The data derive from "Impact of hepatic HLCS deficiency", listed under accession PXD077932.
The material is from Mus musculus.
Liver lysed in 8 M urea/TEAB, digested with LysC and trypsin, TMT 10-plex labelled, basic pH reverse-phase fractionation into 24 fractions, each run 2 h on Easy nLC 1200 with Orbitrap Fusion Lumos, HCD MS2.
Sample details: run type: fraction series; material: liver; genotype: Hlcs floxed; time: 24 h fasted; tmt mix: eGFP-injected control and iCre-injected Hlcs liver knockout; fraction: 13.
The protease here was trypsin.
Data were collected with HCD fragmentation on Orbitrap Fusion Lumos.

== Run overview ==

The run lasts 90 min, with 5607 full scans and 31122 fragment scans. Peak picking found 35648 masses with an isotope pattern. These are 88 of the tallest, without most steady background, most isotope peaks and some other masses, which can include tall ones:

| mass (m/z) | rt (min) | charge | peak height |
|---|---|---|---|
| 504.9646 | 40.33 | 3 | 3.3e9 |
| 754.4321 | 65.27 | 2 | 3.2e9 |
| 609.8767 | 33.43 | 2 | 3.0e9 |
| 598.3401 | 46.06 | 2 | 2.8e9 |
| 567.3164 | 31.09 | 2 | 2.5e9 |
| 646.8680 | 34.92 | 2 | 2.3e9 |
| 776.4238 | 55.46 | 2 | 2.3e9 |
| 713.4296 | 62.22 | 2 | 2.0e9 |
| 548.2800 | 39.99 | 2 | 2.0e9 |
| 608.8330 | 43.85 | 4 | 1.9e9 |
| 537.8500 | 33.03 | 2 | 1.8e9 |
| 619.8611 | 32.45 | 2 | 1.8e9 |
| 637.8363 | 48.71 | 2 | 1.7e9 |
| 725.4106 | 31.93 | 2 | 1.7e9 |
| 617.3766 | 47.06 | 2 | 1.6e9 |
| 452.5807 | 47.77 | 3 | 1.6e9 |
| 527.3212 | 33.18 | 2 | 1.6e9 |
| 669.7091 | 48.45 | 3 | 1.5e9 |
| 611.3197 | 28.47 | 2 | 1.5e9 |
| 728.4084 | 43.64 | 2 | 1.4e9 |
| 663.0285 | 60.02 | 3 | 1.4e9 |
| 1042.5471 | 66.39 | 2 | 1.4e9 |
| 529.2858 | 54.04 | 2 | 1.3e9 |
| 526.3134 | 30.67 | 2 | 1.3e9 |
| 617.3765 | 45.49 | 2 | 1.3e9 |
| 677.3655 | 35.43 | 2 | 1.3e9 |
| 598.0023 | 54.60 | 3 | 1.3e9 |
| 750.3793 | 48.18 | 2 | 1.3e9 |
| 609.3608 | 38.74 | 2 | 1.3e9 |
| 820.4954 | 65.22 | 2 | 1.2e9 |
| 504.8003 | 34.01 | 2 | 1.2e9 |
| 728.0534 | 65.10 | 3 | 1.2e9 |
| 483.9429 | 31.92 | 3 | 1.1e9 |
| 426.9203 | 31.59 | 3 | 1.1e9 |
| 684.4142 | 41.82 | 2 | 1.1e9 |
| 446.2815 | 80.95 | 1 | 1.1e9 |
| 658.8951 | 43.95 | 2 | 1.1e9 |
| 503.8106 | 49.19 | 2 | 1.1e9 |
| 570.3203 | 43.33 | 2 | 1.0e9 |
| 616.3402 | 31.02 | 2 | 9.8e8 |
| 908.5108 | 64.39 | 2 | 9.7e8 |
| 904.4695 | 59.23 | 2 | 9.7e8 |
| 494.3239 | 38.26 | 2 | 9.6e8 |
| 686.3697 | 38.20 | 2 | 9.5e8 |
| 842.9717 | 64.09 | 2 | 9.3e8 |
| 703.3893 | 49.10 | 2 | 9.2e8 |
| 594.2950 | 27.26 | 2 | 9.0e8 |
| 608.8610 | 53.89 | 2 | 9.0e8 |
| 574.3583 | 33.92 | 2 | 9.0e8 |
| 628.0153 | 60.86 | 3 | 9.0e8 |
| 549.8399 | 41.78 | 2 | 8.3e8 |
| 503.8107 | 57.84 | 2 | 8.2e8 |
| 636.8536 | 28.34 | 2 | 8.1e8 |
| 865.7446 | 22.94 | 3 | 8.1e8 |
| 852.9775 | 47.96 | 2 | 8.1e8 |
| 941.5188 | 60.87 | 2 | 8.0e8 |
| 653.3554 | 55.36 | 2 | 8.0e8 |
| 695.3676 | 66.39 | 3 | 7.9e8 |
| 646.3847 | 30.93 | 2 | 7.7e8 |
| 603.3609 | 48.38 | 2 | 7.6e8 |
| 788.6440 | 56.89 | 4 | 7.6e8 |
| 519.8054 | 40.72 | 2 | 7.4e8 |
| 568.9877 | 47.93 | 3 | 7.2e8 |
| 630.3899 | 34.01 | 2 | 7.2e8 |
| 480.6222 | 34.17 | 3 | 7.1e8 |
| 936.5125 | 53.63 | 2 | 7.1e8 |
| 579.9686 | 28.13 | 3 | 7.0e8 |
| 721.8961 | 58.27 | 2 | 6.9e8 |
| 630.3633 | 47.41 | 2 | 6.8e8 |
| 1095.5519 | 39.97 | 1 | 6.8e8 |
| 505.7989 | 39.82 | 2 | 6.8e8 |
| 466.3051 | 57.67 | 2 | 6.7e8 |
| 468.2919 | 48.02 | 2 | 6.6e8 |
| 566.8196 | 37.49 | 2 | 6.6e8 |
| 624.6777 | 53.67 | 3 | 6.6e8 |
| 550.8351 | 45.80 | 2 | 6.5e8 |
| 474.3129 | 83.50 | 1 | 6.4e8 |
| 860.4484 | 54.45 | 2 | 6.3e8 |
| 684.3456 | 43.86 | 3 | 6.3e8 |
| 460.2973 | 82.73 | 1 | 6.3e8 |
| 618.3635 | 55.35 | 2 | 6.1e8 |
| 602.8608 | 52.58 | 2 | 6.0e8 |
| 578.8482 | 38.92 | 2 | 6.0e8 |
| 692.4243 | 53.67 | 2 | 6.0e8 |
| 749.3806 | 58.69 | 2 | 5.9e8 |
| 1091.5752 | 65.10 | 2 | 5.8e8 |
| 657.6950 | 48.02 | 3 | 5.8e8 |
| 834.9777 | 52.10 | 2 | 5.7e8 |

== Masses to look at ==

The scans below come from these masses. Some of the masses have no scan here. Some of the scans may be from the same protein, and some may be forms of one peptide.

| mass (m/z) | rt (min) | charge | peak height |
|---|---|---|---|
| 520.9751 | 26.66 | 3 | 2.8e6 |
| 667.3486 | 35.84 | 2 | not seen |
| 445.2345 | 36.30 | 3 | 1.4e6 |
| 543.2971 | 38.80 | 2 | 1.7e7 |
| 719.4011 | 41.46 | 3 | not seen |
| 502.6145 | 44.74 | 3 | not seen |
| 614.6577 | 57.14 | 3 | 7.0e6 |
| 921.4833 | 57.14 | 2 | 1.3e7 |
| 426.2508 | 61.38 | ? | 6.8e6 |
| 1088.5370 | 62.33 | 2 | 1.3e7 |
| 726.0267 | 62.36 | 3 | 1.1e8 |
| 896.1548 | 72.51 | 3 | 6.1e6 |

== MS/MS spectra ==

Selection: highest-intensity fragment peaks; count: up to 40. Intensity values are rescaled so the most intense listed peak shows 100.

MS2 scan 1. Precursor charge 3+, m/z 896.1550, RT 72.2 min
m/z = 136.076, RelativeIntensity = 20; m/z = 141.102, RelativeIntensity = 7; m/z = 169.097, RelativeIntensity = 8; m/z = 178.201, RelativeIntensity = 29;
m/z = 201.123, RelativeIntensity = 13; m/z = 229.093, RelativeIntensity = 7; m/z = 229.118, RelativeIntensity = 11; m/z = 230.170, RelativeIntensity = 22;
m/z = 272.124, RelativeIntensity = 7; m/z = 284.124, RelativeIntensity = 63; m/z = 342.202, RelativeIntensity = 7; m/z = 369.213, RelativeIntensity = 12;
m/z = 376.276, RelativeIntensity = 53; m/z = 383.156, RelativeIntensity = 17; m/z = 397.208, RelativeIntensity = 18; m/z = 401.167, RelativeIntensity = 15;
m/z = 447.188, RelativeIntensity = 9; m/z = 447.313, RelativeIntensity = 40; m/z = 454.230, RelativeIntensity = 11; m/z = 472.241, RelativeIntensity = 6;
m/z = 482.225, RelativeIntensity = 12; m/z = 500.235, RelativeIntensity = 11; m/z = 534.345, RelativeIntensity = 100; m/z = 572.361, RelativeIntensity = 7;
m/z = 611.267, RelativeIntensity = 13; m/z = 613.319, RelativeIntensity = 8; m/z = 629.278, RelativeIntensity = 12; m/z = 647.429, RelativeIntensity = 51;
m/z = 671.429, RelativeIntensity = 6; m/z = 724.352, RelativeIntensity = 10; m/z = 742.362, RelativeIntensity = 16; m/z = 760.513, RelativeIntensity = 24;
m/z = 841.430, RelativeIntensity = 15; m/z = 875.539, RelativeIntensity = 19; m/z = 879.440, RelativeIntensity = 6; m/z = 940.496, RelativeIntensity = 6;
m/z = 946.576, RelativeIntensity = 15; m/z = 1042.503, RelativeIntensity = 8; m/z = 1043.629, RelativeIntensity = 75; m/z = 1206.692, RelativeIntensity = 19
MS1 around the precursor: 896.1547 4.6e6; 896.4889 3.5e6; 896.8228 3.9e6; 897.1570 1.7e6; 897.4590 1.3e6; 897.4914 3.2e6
Likeliest peptide: EVGDVEIVVNNAGAIYPADLLSAK[TMT6plex] (99%)
Peaks accounted for:
m/z = 136.076, RelativeIntensity = 20, id = immonium Y; m/z = 141.102, RelativeIntensity = 7, id = internal PA-CO; m/z = 169.097, RelativeIntensity = 8, id = internal PA; m/z = 178.201, RelativeIntensity = 29, id = none;
m/z = 201.123, RelativeIntensity = 13, id = a2; m/z = 229.093, RelativeIntensity = 7, id = internal NN; m/z = 229.118, RelativeIntensity = 11, id = b2; m/z = 230.170, RelativeIntensity = 22, id = cleaved tag;
m/z = 272.124, RelativeIntensity = 7, id = internal VGD; m/z = 284.124, RelativeIntensity = 63, id = internal PAD; m/z = 342.202, RelativeIntensity = 7, id = internal VEI; m/z = 369.213, RelativeIntensity = 12, id = none;
m/z = 376.276, RelativeIntensity = 53, id = y1; m/z = 383.156, RelativeIntensity = 17, id = b4-H2O; m/z = 397.208, RelativeIntensity = 18, id = internal PADL; m/z = 401.167, RelativeIntensity = 15, id = b4;
m/z = 447.188, RelativeIntensity = 9, id = internal YPAD; m/z = 447.313, RelativeIntensity = 40, id = y2; m/z = 454.230, RelativeIntensity = 11, id = none; m/z = 472.241, RelativeIntensity = 6, id = a5;
m/z = 482.225, RelativeIntensity = 12, id = b5-H2O; m/z = 500.235, RelativeIntensity = 11, id = b5; m/z = 534.345, RelativeIntensity = 100, id = y3; m/z = 572.361, RelativeIntensity = 7, id = none;
m/z = 611.267, RelativeIntensity = 13, id = b6-H2O; m/z = 613.319, RelativeIntensity = 8, id = none; m/z = 629.278, RelativeIntensity = 12, id = b6; m/z = 647.429, RelativeIntensity = 51, id = y4;
m/z = 671.429, RelativeIntensity = 6, id = none; m/z = 724.352, RelativeIntensity = 10, id = b7-H2O; m/z = 742.362, RelativeIntensity = 16, id = b7; m/z = 760.513, RelativeIntensity = 24, id = y5;
m/z = 841.430, RelativeIntensity = 15, id = b8; m/z = 875.539, RelativeIntensity = 19, id = y6; m/z = 879.440, RelativeIntensity = 6, id = none; m/z = 940.496, RelativeIntensity = 6, id = b9;
m/z = 946.576, RelativeIntensity = 15, id = y7; m/z = 1042.503, RelativeIntensity = 8, id = none; m/z = 1043.629, RelativeIntensity = 75, id = y8; m/z = 1206.692, RelativeIntensity = 19, id = y9

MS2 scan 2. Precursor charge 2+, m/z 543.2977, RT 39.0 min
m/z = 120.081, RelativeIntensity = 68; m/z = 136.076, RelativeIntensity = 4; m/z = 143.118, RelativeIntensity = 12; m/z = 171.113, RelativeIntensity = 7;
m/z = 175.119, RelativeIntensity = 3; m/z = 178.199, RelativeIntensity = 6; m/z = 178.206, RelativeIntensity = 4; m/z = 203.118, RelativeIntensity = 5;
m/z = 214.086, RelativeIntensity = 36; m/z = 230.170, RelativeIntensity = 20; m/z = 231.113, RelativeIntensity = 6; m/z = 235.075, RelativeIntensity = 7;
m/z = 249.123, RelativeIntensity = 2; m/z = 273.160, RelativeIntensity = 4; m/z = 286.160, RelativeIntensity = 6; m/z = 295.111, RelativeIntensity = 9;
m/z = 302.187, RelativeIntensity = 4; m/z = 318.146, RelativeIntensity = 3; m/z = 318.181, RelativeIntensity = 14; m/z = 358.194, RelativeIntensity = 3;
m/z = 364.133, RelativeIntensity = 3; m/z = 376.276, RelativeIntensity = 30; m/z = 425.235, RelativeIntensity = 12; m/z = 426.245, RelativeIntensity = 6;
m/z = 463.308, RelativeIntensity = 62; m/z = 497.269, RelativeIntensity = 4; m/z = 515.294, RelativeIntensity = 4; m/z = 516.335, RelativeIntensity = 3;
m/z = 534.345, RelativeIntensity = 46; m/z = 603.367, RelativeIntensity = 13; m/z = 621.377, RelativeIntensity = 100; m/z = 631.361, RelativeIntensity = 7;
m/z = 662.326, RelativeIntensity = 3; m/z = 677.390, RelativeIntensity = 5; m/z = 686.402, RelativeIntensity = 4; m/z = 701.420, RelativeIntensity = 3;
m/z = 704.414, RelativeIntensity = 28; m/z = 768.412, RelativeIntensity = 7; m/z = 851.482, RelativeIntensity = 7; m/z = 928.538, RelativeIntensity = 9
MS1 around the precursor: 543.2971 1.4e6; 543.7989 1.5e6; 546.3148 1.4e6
Likeliest peptide: GLFM[Oxidation]SASK[TMT6plex] (99%)
Peaks accounted for:
m/z = 120.081, RelativeIntensity = 68, id = immonium F; m/z = 136.076, RelativeIntensity = 4, id = none; m/z = 143.118, RelativeIntensity = 12, id = a2; m/z = 171.113, RelativeIntensity = 7, id = b2;
m/z = 175.119, RelativeIntensity = 3, id = none; m/z = 178.199, RelativeIntensity = 6, id = none; m/z = 178.206, RelativeIntensity = 4, id = none; m/z = 203.118, RelativeIntensity = 5, id = none;
m/z = 214.086, RelativeIntensity = 36, id = none; m/z = 230.170, RelativeIntensity = 20, id = cleaved tag; m/z = 231.113, RelativeIntensity = 6, id = none; m/z = 235.075, RelativeIntensity = 7, id = internal M[Oxidation]S;
m/z = 249.123, RelativeIntensity = 2, id = none; m/z = 273.160, RelativeIntensity = 4, id = none; m/z = 286.160, RelativeIntensity = 6, id = none; m/z = 295.111, RelativeIntensity = 9, id = internal FM[Oxidation];
m/z = 302.187, RelativeIntensity = 4, id = y4-H2O++; m/z = 318.146, RelativeIntensity = 3, id = none; m/z = 318.181, RelativeIntensity = 14, id = b3; m/z = 358.194, RelativeIntensity = 3, id = none;
m/z = 364.133, RelativeIntensity = 3, id = none; m/z = 376.276, RelativeIntensity = 30, id = y1; m/z = 425.235, RelativeIntensity = 12, id = none; m/z = 426.245, RelativeIntensity = 6, id = none;
m/z = 463.308, RelativeIntensity = 62, id = y2; m/z = 497.269, RelativeIntensity = 4, id = none; m/z = 515.294, RelativeIntensity = 4, id = none; m/z = 516.335, RelativeIntensity = 3, id = y3-H2O;
m/z = 534.345, RelativeIntensity = 46, id = y3; m/z = 603.367, RelativeIntensity = 13, id = y4-H2O; m/z = 621.377, RelativeIntensity = 100, id = y4; m/z = 631.361, RelativeIntensity = 7, id = none;
m/z = 662.326, RelativeIntensity = 3, id = none; m/z = 677.390, RelativeIntensity = 5, id = none; m/z = 686.402, RelativeIntensity = 4, id = none; m/z = 701.420, RelativeIntensity = 3, id = none;
m/z = 704.414, RelativeIntensity = 28, id = y5-CH4SO; m/z = 768.412, RelativeIntensity = 7, id = y5; m/z = 851.482, RelativeIntensity = 7, id = y6-CH4SO; m/z = 928.538, RelativeIntensity = 9, id = none

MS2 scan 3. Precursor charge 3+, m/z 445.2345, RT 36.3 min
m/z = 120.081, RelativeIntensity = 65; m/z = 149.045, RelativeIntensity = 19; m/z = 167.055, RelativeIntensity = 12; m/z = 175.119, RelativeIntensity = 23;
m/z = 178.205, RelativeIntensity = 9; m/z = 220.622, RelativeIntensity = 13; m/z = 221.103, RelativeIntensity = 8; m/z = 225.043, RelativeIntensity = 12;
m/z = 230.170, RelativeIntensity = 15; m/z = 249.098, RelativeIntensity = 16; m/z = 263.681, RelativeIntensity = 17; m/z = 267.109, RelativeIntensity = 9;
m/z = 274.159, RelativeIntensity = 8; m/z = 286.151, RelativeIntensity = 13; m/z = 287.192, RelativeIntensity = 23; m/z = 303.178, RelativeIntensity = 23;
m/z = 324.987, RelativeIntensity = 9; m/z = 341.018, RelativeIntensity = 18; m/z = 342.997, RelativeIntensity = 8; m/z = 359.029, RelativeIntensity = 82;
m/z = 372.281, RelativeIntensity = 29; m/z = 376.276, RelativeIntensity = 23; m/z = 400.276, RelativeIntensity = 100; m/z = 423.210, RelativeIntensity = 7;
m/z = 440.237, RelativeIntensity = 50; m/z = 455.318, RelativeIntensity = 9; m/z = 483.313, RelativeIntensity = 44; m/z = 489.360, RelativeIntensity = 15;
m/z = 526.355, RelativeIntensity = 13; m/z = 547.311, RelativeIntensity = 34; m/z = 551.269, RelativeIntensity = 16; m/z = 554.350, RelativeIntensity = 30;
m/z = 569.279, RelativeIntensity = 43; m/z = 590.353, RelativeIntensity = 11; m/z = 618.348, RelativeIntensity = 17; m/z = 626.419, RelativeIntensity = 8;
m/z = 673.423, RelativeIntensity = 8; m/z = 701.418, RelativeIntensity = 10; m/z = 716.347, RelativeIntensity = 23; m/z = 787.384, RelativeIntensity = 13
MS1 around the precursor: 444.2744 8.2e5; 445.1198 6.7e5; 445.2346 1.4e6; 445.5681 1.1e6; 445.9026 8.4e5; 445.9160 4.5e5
Likeliest peptide: [TMT6plex]-GLM[Oxidation]AFEHQR (99%)
Peaks accounted for:
m/z = 120.081, RelativeIntensity = 65, id = immonium F; m/z = 149.045, RelativeIntensity = 19, id = none; m/z = 167.055, RelativeIntensity = 12, id = none; m/z = 175.119, RelativeIntensity = 23, id = y1;
m/z = 178.205, RelativeIntensity = 9, id = none; m/z = 220.622, RelativeIntensity = 13, id = y3++; m/z = 221.103, RelativeIntensity = 8, id = none; m/z = 225.043, RelativeIntensity = 12, id = none;
m/z = 230.170, RelativeIntensity = 15, id = cleaved tag; m/z = 249.098, RelativeIntensity = 16, id = internal EH-H2O; m/z = 263.681, RelativeIntensity = 17, id = none; m/z = 267.109, RelativeIntensity = 9, id = internal EH;
m/z = 274.159, RelativeIntensity = 8, id = none; m/z = 286.151, RelativeIntensity = 13, id = y2-NH3; m/z = 287.192, RelativeIntensity = 23, id = b1; m/z = 303.178, RelativeIntensity = 23, id = y2;
m/z = 324.987, RelativeIntensity = 9, id = none; m/z = 341.018, RelativeIntensity = 18, id = none; m/z = 342.997, RelativeIntensity = 8, id = none; m/z = 359.029, RelativeIntensity = 82, id = none;
m/z = 372.281, RelativeIntensity = 29, id = a2; m/z = 376.276, RelativeIntensity = 23, id = none; m/z = 400.276, RelativeIntensity = 100, id = b2; m/z = 423.210, RelativeIntensity = 7, id = y3-NH3;
m/z = 440.237, RelativeIntensity = 50, id = y3; m/z = 455.318, RelativeIntensity = 9, id = none; m/z = 483.313, RelativeIntensity = 44, id = b3-CH4SO; m/z = 489.360, RelativeIntensity = 15, id = none;
m/z = 526.355, RelativeIntensity = 13, id = none; m/z = 547.311, RelativeIntensity = 34, id = b3; m/z = 551.269, RelativeIntensity = 16, id = y4-H2O; m/z = 554.350, RelativeIntensity = 30, id = b4-CH4SO;
m/z = 569.279, RelativeIntensity = 43, id = y4; m/z = 590.353, RelativeIntensity = 11, id = a4; m/z = 618.348, RelativeIntensity = 17, id = b4; m/z = 626.419, RelativeIntensity = 8, id = none;
m/z = 673.423, RelativeIntensity = 8, id = none; m/z = 701.418, RelativeIntensity = 10, id = b5-CH4SO; m/z = 716.347, RelativeIntensity = 23, id = y5; m/z = 787.384, RelativeIntensity = 13, id = y6

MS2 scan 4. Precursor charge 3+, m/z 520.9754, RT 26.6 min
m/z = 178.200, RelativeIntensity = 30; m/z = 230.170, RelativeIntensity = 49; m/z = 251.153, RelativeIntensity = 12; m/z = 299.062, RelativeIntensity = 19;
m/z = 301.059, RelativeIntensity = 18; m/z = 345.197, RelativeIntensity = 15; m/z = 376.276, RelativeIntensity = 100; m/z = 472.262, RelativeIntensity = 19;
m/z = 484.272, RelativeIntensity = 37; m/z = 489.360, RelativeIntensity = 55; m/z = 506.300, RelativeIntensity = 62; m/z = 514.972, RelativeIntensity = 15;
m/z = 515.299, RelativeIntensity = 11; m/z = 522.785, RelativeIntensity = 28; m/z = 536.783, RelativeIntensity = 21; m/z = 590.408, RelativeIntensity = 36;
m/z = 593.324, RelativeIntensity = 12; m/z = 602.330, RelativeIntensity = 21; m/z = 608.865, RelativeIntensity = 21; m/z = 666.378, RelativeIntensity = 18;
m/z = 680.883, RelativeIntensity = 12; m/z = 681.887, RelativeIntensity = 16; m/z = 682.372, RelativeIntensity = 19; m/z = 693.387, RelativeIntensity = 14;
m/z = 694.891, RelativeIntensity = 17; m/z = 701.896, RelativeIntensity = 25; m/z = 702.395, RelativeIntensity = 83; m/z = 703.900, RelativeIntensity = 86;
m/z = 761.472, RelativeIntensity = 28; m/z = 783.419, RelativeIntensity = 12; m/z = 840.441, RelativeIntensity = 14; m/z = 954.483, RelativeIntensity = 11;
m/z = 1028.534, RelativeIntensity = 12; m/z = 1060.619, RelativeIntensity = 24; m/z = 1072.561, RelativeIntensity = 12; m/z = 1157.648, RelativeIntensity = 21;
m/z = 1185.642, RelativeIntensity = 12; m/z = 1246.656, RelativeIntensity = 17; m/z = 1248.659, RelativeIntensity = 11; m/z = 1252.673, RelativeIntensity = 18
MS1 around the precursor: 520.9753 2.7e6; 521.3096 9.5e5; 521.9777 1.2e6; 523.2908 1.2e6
Likeliest peptide: [TMT6plex]-DRPTTGNTLK[TMT6plex] (99%)
Peaks accounted for:
m/z = 178.200, RelativeIntensity = 30, id = none; m/z = 230.170, RelativeIntensity = 49, id = cleaved tag; m/z = 251.153, RelativeIntensity = 12, id = b2++; m/z = 299.062, RelativeIntensity = 19, id = none;
m/z = 301.059, RelativeIntensity = 18, id = none; m/z = 345.197, RelativeIntensity = 15, id = b1; m/z = 376.276, RelativeIntensity = 100, id = y1; m/z = 472.262, RelativeIntensity = 19, id = none;
m/z = 484.272, RelativeIntensity = 37, id = b2-NH3; m/z = 489.360, RelativeIntensity = 55, id = y2; m/z = 506.300, RelativeIntensity = 62, id = none; m/z = 514.972, RelativeIntensity = 15, id = precursor-H2O+++;
m/z = 515.299, RelativeIntensity = 11, id = precursor-NH3+++; m/z = 522.785, RelativeIntensity = 28, id = none; m/z = 536.783, RelativeIntensity = 21, id = b8++; m/z = 590.408, RelativeIntensity = 36, id = y3;
m/z = 593.324, RelativeIntensity = 12, id = b9++; m/z = 602.330, RelativeIntensity = 21, id = none; m/z = 608.865, RelativeIntensity = 21, id = y9++; m/z = 666.378, RelativeIntensity = 18, id = none;
m/z = 680.883, RelativeIntensity = 12, id = none; m/z = 681.887, RelativeIntensity = 16, id = none; m/z = 682.372, RelativeIntensity = 19, id = b4-NH3; m/z = 693.387, RelativeIntensity = 14, id = none;
m/z = 694.891, RelativeIntensity = 17, id = none; m/z = 701.896, RelativeIntensity = 25, id = none; m/z = 702.395, RelativeIntensity = 83, id = none; m/z = 703.900, RelativeIntensity = 86, id = none;
m/z = 761.472, RelativeIntensity = 28, id = y5; m/z = 783.419, RelativeIntensity = 12, id = b5-NH3; m/z = 840.441, RelativeIntensity = 14, id = b6-NH3; m/z = 954.483, RelativeIntensity = 11, id = b7-NH3;
m/z = 1028.534, RelativeIntensity = 12, id = none; m/z = 1060.619, RelativeIntensity = 24, id = y8; m/z = 1072.561, RelativeIntensity = 12, id = b8; m/z = 1157.648, RelativeIntensity = 21, id = a9;
m/z = 1185.642, RelativeIntensity = 12, id = b9; m/z = 1246.656, RelativeIntensity = 17, id = none; m/z = 1248.659, RelativeIntensity = 11, id = none; m/z = 1252.673, RelativeIntensity = 18, id = none

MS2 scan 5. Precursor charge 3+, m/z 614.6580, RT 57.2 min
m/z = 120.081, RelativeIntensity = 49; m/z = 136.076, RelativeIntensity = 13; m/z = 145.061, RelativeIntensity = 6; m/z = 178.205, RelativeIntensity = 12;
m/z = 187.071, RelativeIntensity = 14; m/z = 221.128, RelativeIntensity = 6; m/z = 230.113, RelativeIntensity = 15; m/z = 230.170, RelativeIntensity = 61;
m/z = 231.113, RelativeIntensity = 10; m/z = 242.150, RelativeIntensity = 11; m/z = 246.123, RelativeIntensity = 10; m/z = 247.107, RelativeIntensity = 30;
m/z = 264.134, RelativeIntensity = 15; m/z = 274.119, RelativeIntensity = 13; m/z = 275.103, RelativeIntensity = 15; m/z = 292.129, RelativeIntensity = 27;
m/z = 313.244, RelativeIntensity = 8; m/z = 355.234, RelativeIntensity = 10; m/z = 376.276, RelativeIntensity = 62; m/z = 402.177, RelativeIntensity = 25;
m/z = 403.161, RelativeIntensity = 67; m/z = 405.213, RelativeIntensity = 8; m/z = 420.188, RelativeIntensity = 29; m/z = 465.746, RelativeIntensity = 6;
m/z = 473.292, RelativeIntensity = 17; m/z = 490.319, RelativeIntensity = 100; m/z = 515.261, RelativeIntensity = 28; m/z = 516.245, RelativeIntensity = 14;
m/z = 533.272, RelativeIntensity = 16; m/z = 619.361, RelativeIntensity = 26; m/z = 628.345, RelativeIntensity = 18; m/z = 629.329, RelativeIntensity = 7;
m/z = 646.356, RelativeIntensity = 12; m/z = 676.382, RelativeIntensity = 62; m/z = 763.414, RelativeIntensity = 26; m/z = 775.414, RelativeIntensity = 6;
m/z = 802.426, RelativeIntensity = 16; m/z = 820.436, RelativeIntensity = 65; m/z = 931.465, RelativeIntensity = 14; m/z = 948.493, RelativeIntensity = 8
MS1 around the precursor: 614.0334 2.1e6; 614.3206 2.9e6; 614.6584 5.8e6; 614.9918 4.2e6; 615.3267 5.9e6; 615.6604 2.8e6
Likeliest peptide: QYQLLFTQGSGENK[TMT6plex] (99%)
Peaks accounted for:
m/z = 120.081, RelativeIntensity = 49, id = immonium F; m/z = 136.076, RelativeIntensity = 13, id = immonium Y; m/z = 145.061, RelativeIntensity = 6, id = internal GS; m/z = 178.205, RelativeIntensity = 12, id = none;
m/z = 187.071, RelativeIntensity = 14, id = internal GE; m/z = 221.128, RelativeIntensity = 6, id = none; m/z = 230.113, RelativeIntensity = 15, id = internal TQ; m/z = 230.170, RelativeIntensity = 61, id = cleaved tag;
m/z = 231.113, RelativeIntensity = 10, id = none; m/z = 242.150, RelativeIntensity = 11, id = internal QL; m/z = 246.123, RelativeIntensity = 10, id = none; m/z = 247.107, RelativeIntensity = 30, id = none;
m/z = 264.134, RelativeIntensity = 15, id = a2; m/z = 274.119, RelativeIntensity = 13, id = b2-H2O; m/z = 275.103, RelativeIntensity = 15, id = b2-NH3; m/z = 292.129, RelativeIntensity = 27, id = b2;
m/z = 313.244, RelativeIntensity = 8, id = none; m/z = 355.234, RelativeIntensity = 10, id = internal QLL; m/z = 376.276, RelativeIntensity = 62, id = y1; m/z = 402.177, RelativeIntensity = 25, id = b3-H2O;
m/z = 403.161, RelativeIntensity = 67, id = b3-NH3; m/z = 405.213, RelativeIntensity = 8, id = internal YQL; m/z = 420.188, RelativeIntensity = 29, id = b3; m/z = 465.746, RelativeIntensity = 6, id = y7-H2O++;
m/z = 473.292, RelativeIntensity = 17, id = y2-NH3; m/z = 490.319, RelativeIntensity = 100, id = y2; m/z = 515.261, RelativeIntensity = 28, id = b4-H2O; m/z = 516.245, RelativeIntensity = 14, id = b4-NH3;
m/z = 533.272, RelativeIntensity = 16, id = b4; m/z = 619.361, RelativeIntensity = 26, id = y3; m/z = 628.345, RelativeIntensity = 18, id = b5-H2O; m/z = 629.329, RelativeIntensity = 7, id = b5-NH3;
m/z = 646.356, RelativeIntensity = 12, id = b5; m/z = 676.382, RelativeIntensity = 62, id = y4; m/z = 763.414, RelativeIntensity = 26, id = y5; m/z = 775.414, RelativeIntensity = 6, id = b6-H2O;
m/z = 802.426, RelativeIntensity = 16, id = y6-H2O; m/z = 820.436, RelativeIntensity = 65, id = y6; m/z = 931.465, RelativeIntensity = 14, id = y7-NH3; m/z = 948.493, RelativeIntensity = 8, id = y7

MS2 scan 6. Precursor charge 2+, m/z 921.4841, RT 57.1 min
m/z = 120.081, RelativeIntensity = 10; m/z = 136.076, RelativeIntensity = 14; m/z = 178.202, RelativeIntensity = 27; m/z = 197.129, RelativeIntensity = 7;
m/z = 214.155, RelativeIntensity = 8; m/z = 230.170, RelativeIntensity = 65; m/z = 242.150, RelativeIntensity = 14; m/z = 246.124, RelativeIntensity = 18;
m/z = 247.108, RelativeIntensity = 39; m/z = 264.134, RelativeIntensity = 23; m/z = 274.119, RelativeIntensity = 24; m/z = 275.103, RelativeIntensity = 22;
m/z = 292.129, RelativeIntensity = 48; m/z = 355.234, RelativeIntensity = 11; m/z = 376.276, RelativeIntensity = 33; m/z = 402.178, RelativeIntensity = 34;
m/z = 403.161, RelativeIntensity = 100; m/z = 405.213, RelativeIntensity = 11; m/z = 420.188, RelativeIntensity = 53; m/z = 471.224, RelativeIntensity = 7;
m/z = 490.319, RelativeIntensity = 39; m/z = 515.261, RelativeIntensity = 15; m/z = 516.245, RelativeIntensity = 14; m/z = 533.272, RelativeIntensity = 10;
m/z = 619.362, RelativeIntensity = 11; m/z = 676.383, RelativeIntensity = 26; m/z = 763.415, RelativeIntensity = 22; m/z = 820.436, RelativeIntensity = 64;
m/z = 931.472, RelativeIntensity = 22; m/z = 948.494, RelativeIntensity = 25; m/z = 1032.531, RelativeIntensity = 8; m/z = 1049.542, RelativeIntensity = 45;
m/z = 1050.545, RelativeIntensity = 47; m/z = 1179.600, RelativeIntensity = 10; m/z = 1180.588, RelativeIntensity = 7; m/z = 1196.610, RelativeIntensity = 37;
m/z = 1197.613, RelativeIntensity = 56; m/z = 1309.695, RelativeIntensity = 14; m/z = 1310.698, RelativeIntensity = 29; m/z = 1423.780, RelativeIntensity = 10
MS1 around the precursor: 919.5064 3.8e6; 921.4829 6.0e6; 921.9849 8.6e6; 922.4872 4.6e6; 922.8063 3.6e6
Same neutral mass as scan 5, in a different charge state and at about the same time. Recurring here: that scan's b4, y1, y2, y3, y4, y5, y6 and y7.
Likeliest peptide: QYQLLFTQGSGENK[TMT6plex] (99%)
Peaks accounted for:
m/z = 120.081, RelativeIntensity = 10, id = immonium F; m/z = 136.076, RelativeIntensity = 14, id = immonium Y; m/z = 178.202, RelativeIntensity = 27, id = none; m/z = 197.129, RelativeIntensity = 7, id = none;
m/z = 214.155, RelativeIntensity = 8, id = internal QL-CO; m/z = 230.170, RelativeIntensity = 65, id = cleaved tag; m/z = 242.150, RelativeIntensity = 14, id = internal QL; m/z = 246.124, RelativeIntensity = 18, id = none;
m/z = 247.108, RelativeIntensity = 39, id = none; m/z = 264.134, RelativeIntensity = 23, id = a2; m/z = 274.119, RelativeIntensity = 24, id = b2-H2O; m/z = 275.103, RelativeIntensity = 22, id = b2-NH3;
m/z = 292.129, RelativeIntensity = 48, id = b2; m/z = 355.234, RelativeIntensity = 11, id = internal QLL; m/z = 376.276, RelativeIntensity = 33, id = y1; m/z = 402.178, RelativeIntensity = 34, id = b3-H2O;
m/z = 403.161, RelativeIntensity = 100, id = b3-NH3; m/z = 405.213, RelativeIntensity = 11, id = internal YQL; m/z = 420.188, RelativeIntensity = 53, id = b3; m/z = 471.224, RelativeIntensity = 7, id = none;
m/z = 490.319, RelativeIntensity = 39, id = y2; m/z = 515.261, RelativeIntensity = 15, id = b4-H2O; m/z = 516.245, RelativeIntensity = 14, id = b4-NH3; m/z = 533.272, RelativeIntensity = 10, id = b4;
m/z = 619.362, RelativeIntensity = 11, id = y3; m/z = 676.383, RelativeIntensity = 26, id = y4; m/z = 763.415, RelativeIntensity = 22, id = y5; m/z = 820.436, RelativeIntensity = 64, id = y6;
m/z = 931.472, RelativeIntensity = 22, id = y7-NH3; m/z = 948.494, RelativeIntensity = 25, id = y7; m/z = 1032.531, RelativeIntensity = 8, id = none; m/z = 1049.542, RelativeIntensity = 45, id = y8;
m/z = 1050.545, RelativeIntensity = 47, id = y8 isotope; m/z = 1179.600, RelativeIntensity = 10, id = none; m/z = 1180.588, RelativeIntensity = 7, id = none; m/z = 1196.610, RelativeIntensity = 37, id = y9;
m/z = 1197.613, RelativeIntensity = 56, id = none; m/z = 1309.695, RelativeIntensity = 14, id = y10; m/z = 1310.698, RelativeIntensity = 29, id = none; m/z = 1423.780, RelativeIntensity = 10, id = none

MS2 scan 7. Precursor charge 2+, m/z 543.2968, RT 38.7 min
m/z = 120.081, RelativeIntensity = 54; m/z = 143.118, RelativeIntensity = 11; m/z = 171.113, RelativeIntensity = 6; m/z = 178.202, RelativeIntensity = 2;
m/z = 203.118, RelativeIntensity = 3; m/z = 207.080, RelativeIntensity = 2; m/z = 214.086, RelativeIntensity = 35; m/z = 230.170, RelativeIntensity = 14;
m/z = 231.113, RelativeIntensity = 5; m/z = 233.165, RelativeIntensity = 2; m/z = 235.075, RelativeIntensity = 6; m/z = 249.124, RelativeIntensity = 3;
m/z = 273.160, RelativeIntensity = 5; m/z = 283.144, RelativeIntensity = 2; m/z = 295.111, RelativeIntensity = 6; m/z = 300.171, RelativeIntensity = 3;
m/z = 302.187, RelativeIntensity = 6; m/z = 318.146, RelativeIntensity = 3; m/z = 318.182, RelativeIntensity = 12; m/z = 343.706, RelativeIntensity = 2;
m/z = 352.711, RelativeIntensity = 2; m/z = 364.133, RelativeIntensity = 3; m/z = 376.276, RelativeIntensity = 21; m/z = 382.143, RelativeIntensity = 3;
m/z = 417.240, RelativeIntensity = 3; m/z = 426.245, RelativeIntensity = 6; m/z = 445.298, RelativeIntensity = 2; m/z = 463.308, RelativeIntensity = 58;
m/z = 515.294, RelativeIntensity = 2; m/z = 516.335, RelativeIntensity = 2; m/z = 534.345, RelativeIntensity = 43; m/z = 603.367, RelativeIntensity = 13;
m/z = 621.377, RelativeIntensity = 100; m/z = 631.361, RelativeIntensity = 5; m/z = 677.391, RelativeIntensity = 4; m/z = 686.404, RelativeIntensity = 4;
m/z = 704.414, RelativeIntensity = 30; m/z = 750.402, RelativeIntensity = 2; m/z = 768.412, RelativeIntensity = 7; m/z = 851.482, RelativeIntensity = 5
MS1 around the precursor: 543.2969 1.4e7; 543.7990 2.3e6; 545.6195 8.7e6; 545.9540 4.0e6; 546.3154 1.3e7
The same precursor as scan 2 and at about the same time. The peaks in common include scan 2's b2, b3, y1, y2, y3, y4 and y5.
Likeliest peptide: GLFM[Oxidation]SASK[TMT6plex] (99%)
Peaks accounted for:
m/z = 120.081, RelativeIntensity = 54, id = immonium F; m/z = 143.118, RelativeIntensity = 11, id = a2; m/z = 171.113, RelativeIntensity = 6, id = b2; m/z = 178.202, RelativeIntensity = 2, id = none;
m/z = 203.118, RelativeIntensity = 3, id = none; m/z = 207.080, RelativeIntensity = 2, id = internal M[Oxidation]S-CO; m/z = 214.086, RelativeIntensity = 35, id = none; m/z = 230.170, RelativeIntensity = 14, id = cleaved tag;
m/z = 231.113, RelativeIntensity = 5, id = none; m/z = 233.165, RelativeIntensity = 2, id = none; m/z = 235.075, RelativeIntensity = 6, id = internal M[Oxidation]S; m/z = 249.124, RelativeIntensity = 3, id = none;
m/z = 273.160, RelativeIntensity = 5, id = none; m/z = 283.144, RelativeIntensity = 2, id = none; m/z = 295.111, RelativeIntensity = 6, id = internal FM[Oxidation]; m/z = 300.171, RelativeIntensity = 3, id = b3-H2O;
m/z = 302.187, RelativeIntensity = 6, id = y4-H2O++; m/z = 318.146, RelativeIntensity = 3, id = none; m/z = 318.182, RelativeIntensity = 12, id = b3; m/z = 343.706, RelativeIntensity = 2, id = none;
m/z = 352.711, RelativeIntensity = 2, id = none; m/z = 364.133, RelativeIntensity = 3, id = internal FM[Oxidation]S-H2O; m/z = 376.276, RelativeIntensity = 21, id = y1; m/z = 382.143, RelativeIntensity = 3, id = internal FM[Oxidation]S;
m/z = 417.240, RelativeIntensity = 3, id = none; m/z = 426.245, RelativeIntensity = 6, id = none; m/z = 445.298, RelativeIntensity = 2, id = y2-H2O; m/z = 463.308, RelativeIntensity = 58, id = y2;
m/z = 515.294, RelativeIntensity = 2, id = none; m/z = 516.335, RelativeIntensity = 2, id = y3-H2O; m/z = 534.345, RelativeIntensity = 43, id = y3; m/z = 603.367, RelativeIntensity = 13, id = y4-H2O;
m/z = 621.377, RelativeIntensity = 100, id = y4; m/z = 631.361, RelativeIntensity = 5, id = none; m/z = 677.391, RelativeIntensity = 4, id = none; m/z = 686.404, RelativeIntensity = 4, id = none;
m/z = 704.414, RelativeIntensity = 30, id = y5-CH4SO; m/z = 750.402, RelativeIntensity = 2, id = y5-H2O; m/z = 768.412, RelativeIntensity = 7, id = y5; m/z = 851.482, RelativeIntensity = 5, id = y6-CH4SO

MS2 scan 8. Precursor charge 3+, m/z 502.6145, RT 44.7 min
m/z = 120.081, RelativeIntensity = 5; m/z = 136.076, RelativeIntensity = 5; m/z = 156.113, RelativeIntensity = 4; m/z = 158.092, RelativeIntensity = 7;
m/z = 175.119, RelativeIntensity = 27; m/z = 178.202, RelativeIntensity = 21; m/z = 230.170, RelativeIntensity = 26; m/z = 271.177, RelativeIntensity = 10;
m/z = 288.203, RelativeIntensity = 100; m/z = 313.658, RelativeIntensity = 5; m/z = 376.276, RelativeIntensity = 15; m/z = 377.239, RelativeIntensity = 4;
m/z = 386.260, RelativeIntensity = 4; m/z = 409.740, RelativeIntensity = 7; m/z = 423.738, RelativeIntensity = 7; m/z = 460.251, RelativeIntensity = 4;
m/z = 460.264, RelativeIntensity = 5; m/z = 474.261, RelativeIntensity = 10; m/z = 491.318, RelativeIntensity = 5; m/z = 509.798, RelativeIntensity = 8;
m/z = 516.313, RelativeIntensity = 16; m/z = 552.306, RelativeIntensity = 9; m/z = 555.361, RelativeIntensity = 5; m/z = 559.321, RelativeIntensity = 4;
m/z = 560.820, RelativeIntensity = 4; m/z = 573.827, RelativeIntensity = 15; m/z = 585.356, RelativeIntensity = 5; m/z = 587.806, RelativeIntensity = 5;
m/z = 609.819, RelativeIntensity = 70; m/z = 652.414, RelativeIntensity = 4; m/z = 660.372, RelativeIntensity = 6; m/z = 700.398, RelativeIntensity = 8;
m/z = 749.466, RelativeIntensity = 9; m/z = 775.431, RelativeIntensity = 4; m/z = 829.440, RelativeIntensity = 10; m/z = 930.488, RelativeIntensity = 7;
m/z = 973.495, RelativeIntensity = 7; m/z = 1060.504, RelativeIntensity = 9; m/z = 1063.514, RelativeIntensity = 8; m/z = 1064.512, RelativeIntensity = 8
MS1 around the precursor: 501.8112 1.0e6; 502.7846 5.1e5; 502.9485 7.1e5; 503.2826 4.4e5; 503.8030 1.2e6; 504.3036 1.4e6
Likeliest peptide: [TMT6plex]-FRPSETVGDLR (99%)
Peaks accounted for:
m/z = 120.081, RelativeIntensity = 5, id = immonium F; m/z = 136.076, RelativeIntensity = 5, id = none; m/z = 156.113, RelativeIntensity = 4, id = none; m/z = 158.092, RelativeIntensity = 7, id = y1-NH3;
m/z = 175.119, RelativeIntensity = 27, id = y1; m/z = 178.202, RelativeIntensity = 21, id = none; m/z = 230.170, RelativeIntensity = 26, id = cleaved tag; m/z = 271.177, RelativeIntensity = 10, id = y2-NH3;
m/z = 288.203, RelativeIntensity = 100, id = y2; m/z = 313.658, RelativeIntensity = 5, id = none; m/z = 376.276, RelativeIntensity = 15, id = none; m/z = 377.239, RelativeIntensity = 4, id = b1;
m/z = 386.260, RelativeIntensity = 4, id = none; m/z = 409.740, RelativeIntensity = 7, id = none; m/z = 423.738, RelativeIntensity = 7, id = b5++; m/z = 460.251, RelativeIntensity = 4, id = y4;
m/z = 460.264, RelativeIntensity = 5, id = none; m/z = 474.261, RelativeIntensity = 10, id = b6++; m/z = 491.318, RelativeIntensity = 5, id = none; m/z = 509.798, RelativeIntensity = 8, id = none;
m/z = 516.313, RelativeIntensity = 16, id = b2-NH3; m/z = 552.306, RelativeIntensity = 9, id = b8++; m/z = 555.361, RelativeIntensity = 5, id = none; m/z = 559.321, RelativeIntensity = 4, id = y5;
m/z = 560.820, RelativeIntensity = 4, id = none; m/z = 573.827, RelativeIntensity = 15, id = none; m/z = 585.356, RelativeIntensity = 5, id = none; m/z = 587.806, RelativeIntensity = 5, id = none;
m/z = 609.819, RelativeIntensity = 70, id = b9++; m/z = 652.414, RelativeIntensity = 4, id = none; m/z = 660.372, RelativeIntensity = 6, id = y6; m/z = 700.398, RelativeIntensity = 8, id = b4-NH3;
m/z = 749.466, RelativeIntensity = 9, id = none; m/z = 775.431, RelativeIntensity = 4, id = none; m/z = 829.440, RelativeIntensity = 10, id = b5-NH3; m/z = 930.488, RelativeIntensity = 7, id = b6-NH3;
m/z = 973.495, RelativeIntensity = 7, id = y9; m/z = 1060.504, RelativeIntensity = 9, id = none; m/z = 1063.514, RelativeIntensity = 8, id = none; m/z = 1064.512, RelativeIntensity = 8, id = none

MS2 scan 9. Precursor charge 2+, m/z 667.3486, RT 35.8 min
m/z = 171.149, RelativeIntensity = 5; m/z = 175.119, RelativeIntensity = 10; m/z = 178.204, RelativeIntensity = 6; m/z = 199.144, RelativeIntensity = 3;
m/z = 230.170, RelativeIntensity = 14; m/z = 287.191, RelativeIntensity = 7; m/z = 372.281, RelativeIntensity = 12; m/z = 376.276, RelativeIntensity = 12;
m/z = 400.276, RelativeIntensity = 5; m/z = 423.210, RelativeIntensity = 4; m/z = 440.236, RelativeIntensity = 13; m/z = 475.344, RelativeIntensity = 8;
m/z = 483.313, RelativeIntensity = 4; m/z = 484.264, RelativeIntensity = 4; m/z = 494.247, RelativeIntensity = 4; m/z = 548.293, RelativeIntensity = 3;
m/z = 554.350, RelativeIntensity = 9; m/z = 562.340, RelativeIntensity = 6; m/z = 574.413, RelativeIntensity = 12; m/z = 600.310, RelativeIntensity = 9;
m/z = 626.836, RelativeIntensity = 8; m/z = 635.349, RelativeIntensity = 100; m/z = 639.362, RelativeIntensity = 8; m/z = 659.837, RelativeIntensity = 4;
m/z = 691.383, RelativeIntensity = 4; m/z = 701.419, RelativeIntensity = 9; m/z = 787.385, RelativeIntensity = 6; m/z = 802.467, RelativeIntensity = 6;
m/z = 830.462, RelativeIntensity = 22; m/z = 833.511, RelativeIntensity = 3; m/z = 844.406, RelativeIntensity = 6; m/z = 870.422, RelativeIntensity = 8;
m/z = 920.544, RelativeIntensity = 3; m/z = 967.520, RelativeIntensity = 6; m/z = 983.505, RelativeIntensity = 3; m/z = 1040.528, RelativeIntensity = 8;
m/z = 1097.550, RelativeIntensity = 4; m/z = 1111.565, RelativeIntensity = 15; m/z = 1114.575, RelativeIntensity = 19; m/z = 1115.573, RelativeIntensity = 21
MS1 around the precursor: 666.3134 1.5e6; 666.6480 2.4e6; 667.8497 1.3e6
The same neutral mass as scan 3, in a different charge state and at about the same time. The peaks in common include that scan's b1, b2, y1, y3 and y6.
Likeliest peptide: [TMT6plex]-GLM[Oxidation]AFEHQR (90%)
Peaks accounted for:
m/z = 171.149, RelativeIntensity = 5, id = none; m/z = 175.119, RelativeIntensity = 10, id = y1; m/z = 178.204, RelativeIntensity = 6, id = none; m/z = 199.144, RelativeIntensity = 3, id = none;
m/z = 230.170, RelativeIntensity = 14, id = cleaved tag; m/z = 287.191, RelativeIntensity = 7, id = b1; m/z = 372.281, RelativeIntensity = 12, id = a2; m/z = 376.276, RelativeIntensity = 12, id = none;
m/z = 400.276, RelativeIntensity = 5, id = b2; m/z = 423.210, RelativeIntensity = 4, id = y3-NH3; m/z = 440.236, RelativeIntensity = 13, id = y3; m/z = 475.344, RelativeIntensity = 8, id = none;
m/z = 483.313, RelativeIntensity = 4, id = b3-CH4SO; m/z = 484.264, RelativeIntensity = 4, id = none; m/z = 494.247, RelativeIntensity = 4, id = none; m/z = 548.293, RelativeIntensity = 3, id = none;
m/z = 554.350, RelativeIntensity = 9, id = b4-CH4SO; m/z = 562.340, RelativeIntensity = 6, id = none; m/z = 574.413, RelativeIntensity = 12, id = none; m/z = 600.310, RelativeIntensity = 9, id = none;
m/z = 626.836, RelativeIntensity = 8, id = none; m/z = 635.349, RelativeIntensity = 100, id = precursor-CH4SO++; m/z = 639.362, RelativeIntensity = 8, id = none; m/z = 659.837, RelativeIntensity = 4, id = none;
m/z = 691.383, RelativeIntensity = 4, id = none; m/z = 701.419, RelativeIntensity = 9, id = b5-CH4SO; m/z = 787.385, RelativeIntensity = 6, id = y6; m/z = 802.467, RelativeIntensity = 6, id = none;
m/z = 830.462, RelativeIntensity = 22, id = b6-CH4SO; m/z = 833.511, RelativeIntensity = 3, id = none; m/z = 844.406, RelativeIntensity = 6, id = none; m/z = 870.422, RelativeIntensity = 8, id = y7-CH4SO;
m/z = 920.544, RelativeIntensity = 3, id = none; m/z = 967.520, RelativeIntensity = 6, id = b7-CH4SO; m/z = 983.505, RelativeIntensity = 3, id = y8-CH4SO; m/z = 1040.528, RelativeIntensity = 8, id = none;
m/z = 1097.550, RelativeIntensity = 4, id = none; m/z = 1111.565, RelativeIntensity = 15, id = none; m/z = 1114.575, RelativeIntensity = 19, id = none; m/z = 1115.573, RelativeIntensity = 21, id = none

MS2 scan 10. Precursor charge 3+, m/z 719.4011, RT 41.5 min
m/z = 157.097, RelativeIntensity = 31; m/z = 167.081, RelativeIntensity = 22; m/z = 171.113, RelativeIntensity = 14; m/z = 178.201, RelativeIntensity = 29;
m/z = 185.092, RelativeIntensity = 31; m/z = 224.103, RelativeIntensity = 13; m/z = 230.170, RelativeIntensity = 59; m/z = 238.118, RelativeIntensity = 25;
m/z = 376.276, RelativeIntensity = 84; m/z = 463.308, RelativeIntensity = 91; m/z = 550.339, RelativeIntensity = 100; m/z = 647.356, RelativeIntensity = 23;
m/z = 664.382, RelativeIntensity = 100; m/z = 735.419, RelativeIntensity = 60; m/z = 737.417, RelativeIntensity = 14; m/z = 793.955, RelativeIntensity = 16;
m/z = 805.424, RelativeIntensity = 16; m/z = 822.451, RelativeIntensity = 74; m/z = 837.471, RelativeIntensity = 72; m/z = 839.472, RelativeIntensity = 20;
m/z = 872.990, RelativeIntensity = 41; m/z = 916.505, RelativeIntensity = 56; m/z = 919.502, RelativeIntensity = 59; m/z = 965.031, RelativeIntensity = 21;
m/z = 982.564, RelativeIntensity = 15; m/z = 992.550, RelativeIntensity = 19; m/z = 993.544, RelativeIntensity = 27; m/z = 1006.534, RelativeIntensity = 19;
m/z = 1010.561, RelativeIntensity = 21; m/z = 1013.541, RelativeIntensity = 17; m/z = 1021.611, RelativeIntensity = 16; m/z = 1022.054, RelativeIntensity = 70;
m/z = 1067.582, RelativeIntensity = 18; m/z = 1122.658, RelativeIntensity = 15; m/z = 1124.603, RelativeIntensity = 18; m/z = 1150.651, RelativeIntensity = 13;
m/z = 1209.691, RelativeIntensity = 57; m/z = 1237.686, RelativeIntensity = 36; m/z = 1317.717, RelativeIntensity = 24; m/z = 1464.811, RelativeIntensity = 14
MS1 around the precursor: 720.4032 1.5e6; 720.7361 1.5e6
Likeliest peptide: LGGPSASLRPLTSPSANSSK[TMT6plex] (99%)
Peaks accounted for:
m/z = 157.097, RelativeIntensity = 31, id = internal PS-CO; m/z = 167.081, RelativeIntensity = 22, id = internal PS-H2O; m/z = 171.113, RelativeIntensity = 14, id = b2; m/z = 178.201, RelativeIntensity = 29, id = none;
m/z = 185.092, RelativeIntensity = 31, id = internal PS; m/z = 224.103, RelativeIntensity = 13, id = none; m/z = 230.170, RelativeIntensity = 59, id = cleaved tag; m/z = 238.118, RelativeIntensity = 25, id = none;
m/z = 376.276, RelativeIntensity = 84, id = y1; m/z = 463.308, RelativeIntensity = 91, id = y2; m/z = 550.339, RelativeIntensity = 100, id = y3; m/z = 647.356, RelativeIntensity = 23, id = y4-NH3;
m/z = 664.382, RelativeIntensity = 100, id = y4; m/z = 735.419, RelativeIntensity = 60, id = y5; m/z = 737.417, RelativeIntensity = 14, id = y12++; m/z = 793.955, RelativeIntensity = 16, id = y13++;
m/z = 805.424, RelativeIntensity = 16, id = y6-NH3; m/z = 822.451, RelativeIntensity = 74, id = y6; m/z = 837.471, RelativeIntensity = 72, id = y14++; m/z = 839.472, RelativeIntensity = 20, id = b9;
m/z = 872.990, RelativeIntensity = 41, id = y15++; m/z = 916.505, RelativeIntensity = 56, id = y16++; m/z = 919.502, RelativeIntensity = 59, id = y7; m/z = 965.031, RelativeIntensity = 21, id = y17++;
m/z = 982.564, RelativeIntensity = 15, id = none; m/z = 992.550, RelativeIntensity = 19, id = none; m/z = 993.544, RelativeIntensity = 27, id = y18++; m/z = 1006.534, RelativeIntensity = 19, id = y8;
m/z = 1010.561, RelativeIntensity = 21, id = none; m/z = 1013.541, RelativeIntensity = 17, id = y19-NH3++; m/z = 1021.611, RelativeIntensity = 16, id = none; m/z = 1022.054, RelativeIntensity = 70, id = y19++;
m/z = 1067.582, RelativeIntensity = 18, id = none; m/z = 1122.658, RelativeIntensity = 15, id = a12; m/z = 1124.603, RelativeIntensity = 18, id = none; m/z = 1150.651, RelativeIntensity = 13, id = b12;
m/z = 1209.691, RelativeIntensity = 57, id = a13; m/z = 1237.686, RelativeIntensity = 36, id = b13; m/z = 1317.717, RelativeIntensity = 24, id = y11; m/z = 1464.811, RelativeIntensity = 14, id = none

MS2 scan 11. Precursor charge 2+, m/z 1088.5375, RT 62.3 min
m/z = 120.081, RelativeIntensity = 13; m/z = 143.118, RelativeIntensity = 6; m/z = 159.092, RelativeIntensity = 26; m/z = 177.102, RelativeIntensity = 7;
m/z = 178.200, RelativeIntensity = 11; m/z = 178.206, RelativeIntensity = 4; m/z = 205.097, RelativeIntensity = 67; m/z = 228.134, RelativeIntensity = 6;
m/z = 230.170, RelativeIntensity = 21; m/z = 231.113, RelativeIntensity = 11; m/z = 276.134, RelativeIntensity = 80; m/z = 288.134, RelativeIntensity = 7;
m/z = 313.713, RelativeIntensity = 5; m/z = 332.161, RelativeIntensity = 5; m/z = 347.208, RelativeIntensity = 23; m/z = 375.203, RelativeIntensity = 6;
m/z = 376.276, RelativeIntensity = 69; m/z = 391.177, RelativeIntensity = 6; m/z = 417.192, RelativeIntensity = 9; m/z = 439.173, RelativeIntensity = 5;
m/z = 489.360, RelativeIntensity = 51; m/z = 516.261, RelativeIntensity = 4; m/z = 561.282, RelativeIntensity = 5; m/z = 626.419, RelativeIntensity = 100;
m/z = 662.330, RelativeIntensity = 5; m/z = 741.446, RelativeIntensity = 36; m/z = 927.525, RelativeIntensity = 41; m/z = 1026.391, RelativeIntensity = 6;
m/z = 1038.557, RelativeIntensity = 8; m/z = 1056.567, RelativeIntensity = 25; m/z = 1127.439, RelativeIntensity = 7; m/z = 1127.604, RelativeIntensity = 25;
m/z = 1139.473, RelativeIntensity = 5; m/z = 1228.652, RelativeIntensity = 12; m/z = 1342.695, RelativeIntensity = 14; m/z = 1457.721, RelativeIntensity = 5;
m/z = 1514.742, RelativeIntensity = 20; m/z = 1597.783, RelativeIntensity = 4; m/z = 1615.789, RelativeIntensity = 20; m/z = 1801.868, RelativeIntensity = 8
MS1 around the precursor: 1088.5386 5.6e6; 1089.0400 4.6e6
Likeliest peptide: FGAVWTGDNTAEWDHLK[TMT6plex] (99%)
Peaks accounted for:
m/z = 120.081, RelativeIntensity = 13, id = immonium F; m/z = 143.118, RelativeIntensity = 6, id = none; m/z = 159.092, RelativeIntensity = 26, id = immonium W; m/z = 177.102, RelativeIntensity = 7, id = a2;
m/z = 178.200, RelativeIntensity = 11, id = none; m/z = 178.206, RelativeIntensity = 4, id = none; m/z = 205.097, RelativeIntensity = 67, id = b2; m/z = 228.134, RelativeIntensity = 6, id = internal GAV;
m/z = 230.170, RelativeIntensity = 21, id = cleaved tag; m/z = 231.113, RelativeIntensity = 11, id = none; m/z = 276.134, RelativeIntensity = 80, id = b3; m/z = 288.134, RelativeIntensity = 7, id = internal WT;
m/z = 313.713, RelativeIntensity = 5, id = none; m/z = 332.161, RelativeIntensity = 5, id = none; m/z = 347.208, RelativeIntensity = 23, id = a4; m/z = 375.203, RelativeIntensity = 6, id = b4;
m/z = 376.276, RelativeIntensity = 69, id = y1; m/z = 391.177, RelativeIntensity = 6, id = none; m/z = 417.192, RelativeIntensity = 9, id = none; m/z = 439.173, RelativeIntensity = 5, id = internal WDH;
m/z = 489.360, RelativeIntensity = 51, id = y2; m/z = 516.261, RelativeIntensity = 4, id = none; m/z = 561.282, RelativeIntensity = 5, id = b5; m/z = 626.419, RelativeIntensity = 100, id = y3;
m/z = 662.330, RelativeIntensity = 5, id = b6; m/z = 741.446, RelativeIntensity = 36, id = y4; m/z = 927.525, RelativeIntensity = 41, id = y5; m/z = 1026.391, RelativeIntensity = 6, id = none;
m/z = 1038.557, RelativeIntensity = 8, id = y6-H2O; m/z = 1056.567, RelativeIntensity = 25, id = y6; m/z = 1127.439, RelativeIntensity = 7, id = none; m/z = 1127.604, RelativeIntensity = 25, id = y7;
m/z = 1139.473, RelativeIntensity = 5, id = none; m/z = 1228.652, RelativeIntensity = 12, id = y8; m/z = 1342.695, RelativeIntensity = 14, id = y9; m/z = 1457.721, RelativeIntensity = 5, id = y10;
m/z = 1514.742, RelativeIntensity = 20, id = y11; m/z = 1597.783, RelativeIntensity = 4, id = y12-H2O; m/z = 1615.789, RelativeIntensity = 20, id = y12; m/z = 1801.868, RelativeIntensity = 8, id = y13

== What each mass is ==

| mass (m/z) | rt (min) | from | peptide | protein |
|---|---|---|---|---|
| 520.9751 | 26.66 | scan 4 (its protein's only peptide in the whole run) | [TMT6plex]-DRPTTGNTLK[TMT6plex] | Micu1 (rests on one peptide) |
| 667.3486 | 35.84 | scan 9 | [TMT6plex]-GLM[Oxidation]AFEHQR | Ganab |
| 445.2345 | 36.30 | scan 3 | [TMT6plex]-GLM[Oxidation]AFEHQR | Ganab |
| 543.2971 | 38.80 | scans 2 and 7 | GLFM[Oxidation]SASK[TMT6plex] | Sec14l4 |
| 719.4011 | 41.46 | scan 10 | LGGPSASLRPLTSPSANSSK[TMT6plex] | Aspscr1 |
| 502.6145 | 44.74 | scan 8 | [TMT6plex]-FRPSETVGDLR | Aspscr1 |
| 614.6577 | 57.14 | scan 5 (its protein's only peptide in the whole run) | QYQLLFTQGSGENK[TMT6plex] | Hm13 (rests on one peptide) |
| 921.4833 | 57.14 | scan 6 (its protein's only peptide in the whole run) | QYQLLFTQGSGENK[TMT6plex] | Hm13 (rests on one peptide) |
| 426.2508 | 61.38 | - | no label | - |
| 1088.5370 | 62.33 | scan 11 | FGAVWTGDNTAEWDHLK[TMT6plex] | Ganab |
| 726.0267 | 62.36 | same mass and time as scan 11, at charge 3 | FGAVWTGDNTAEWDHLK[TMT6plex] | Ganab |
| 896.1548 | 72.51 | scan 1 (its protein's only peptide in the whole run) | EVGDVEIVVNNAGAIYPADLLSAK[TMT6plex] | Hsd17b13 (rests on one peptide) |

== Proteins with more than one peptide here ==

- Scans 3, 9 and 11: 2 peptides of Neutral alpha-glucosidase AB (Ganab, Q8BHN3). These scans cover residues 174-182 and 611-627 of its 944 residues.
- Scans 8 and 10: 2 peptides of Tether containing UBX domain for GLUT4 (Aspscr1, Q8VBT9). These scans cover residues 267-286 and 403-413 of its 550 residues.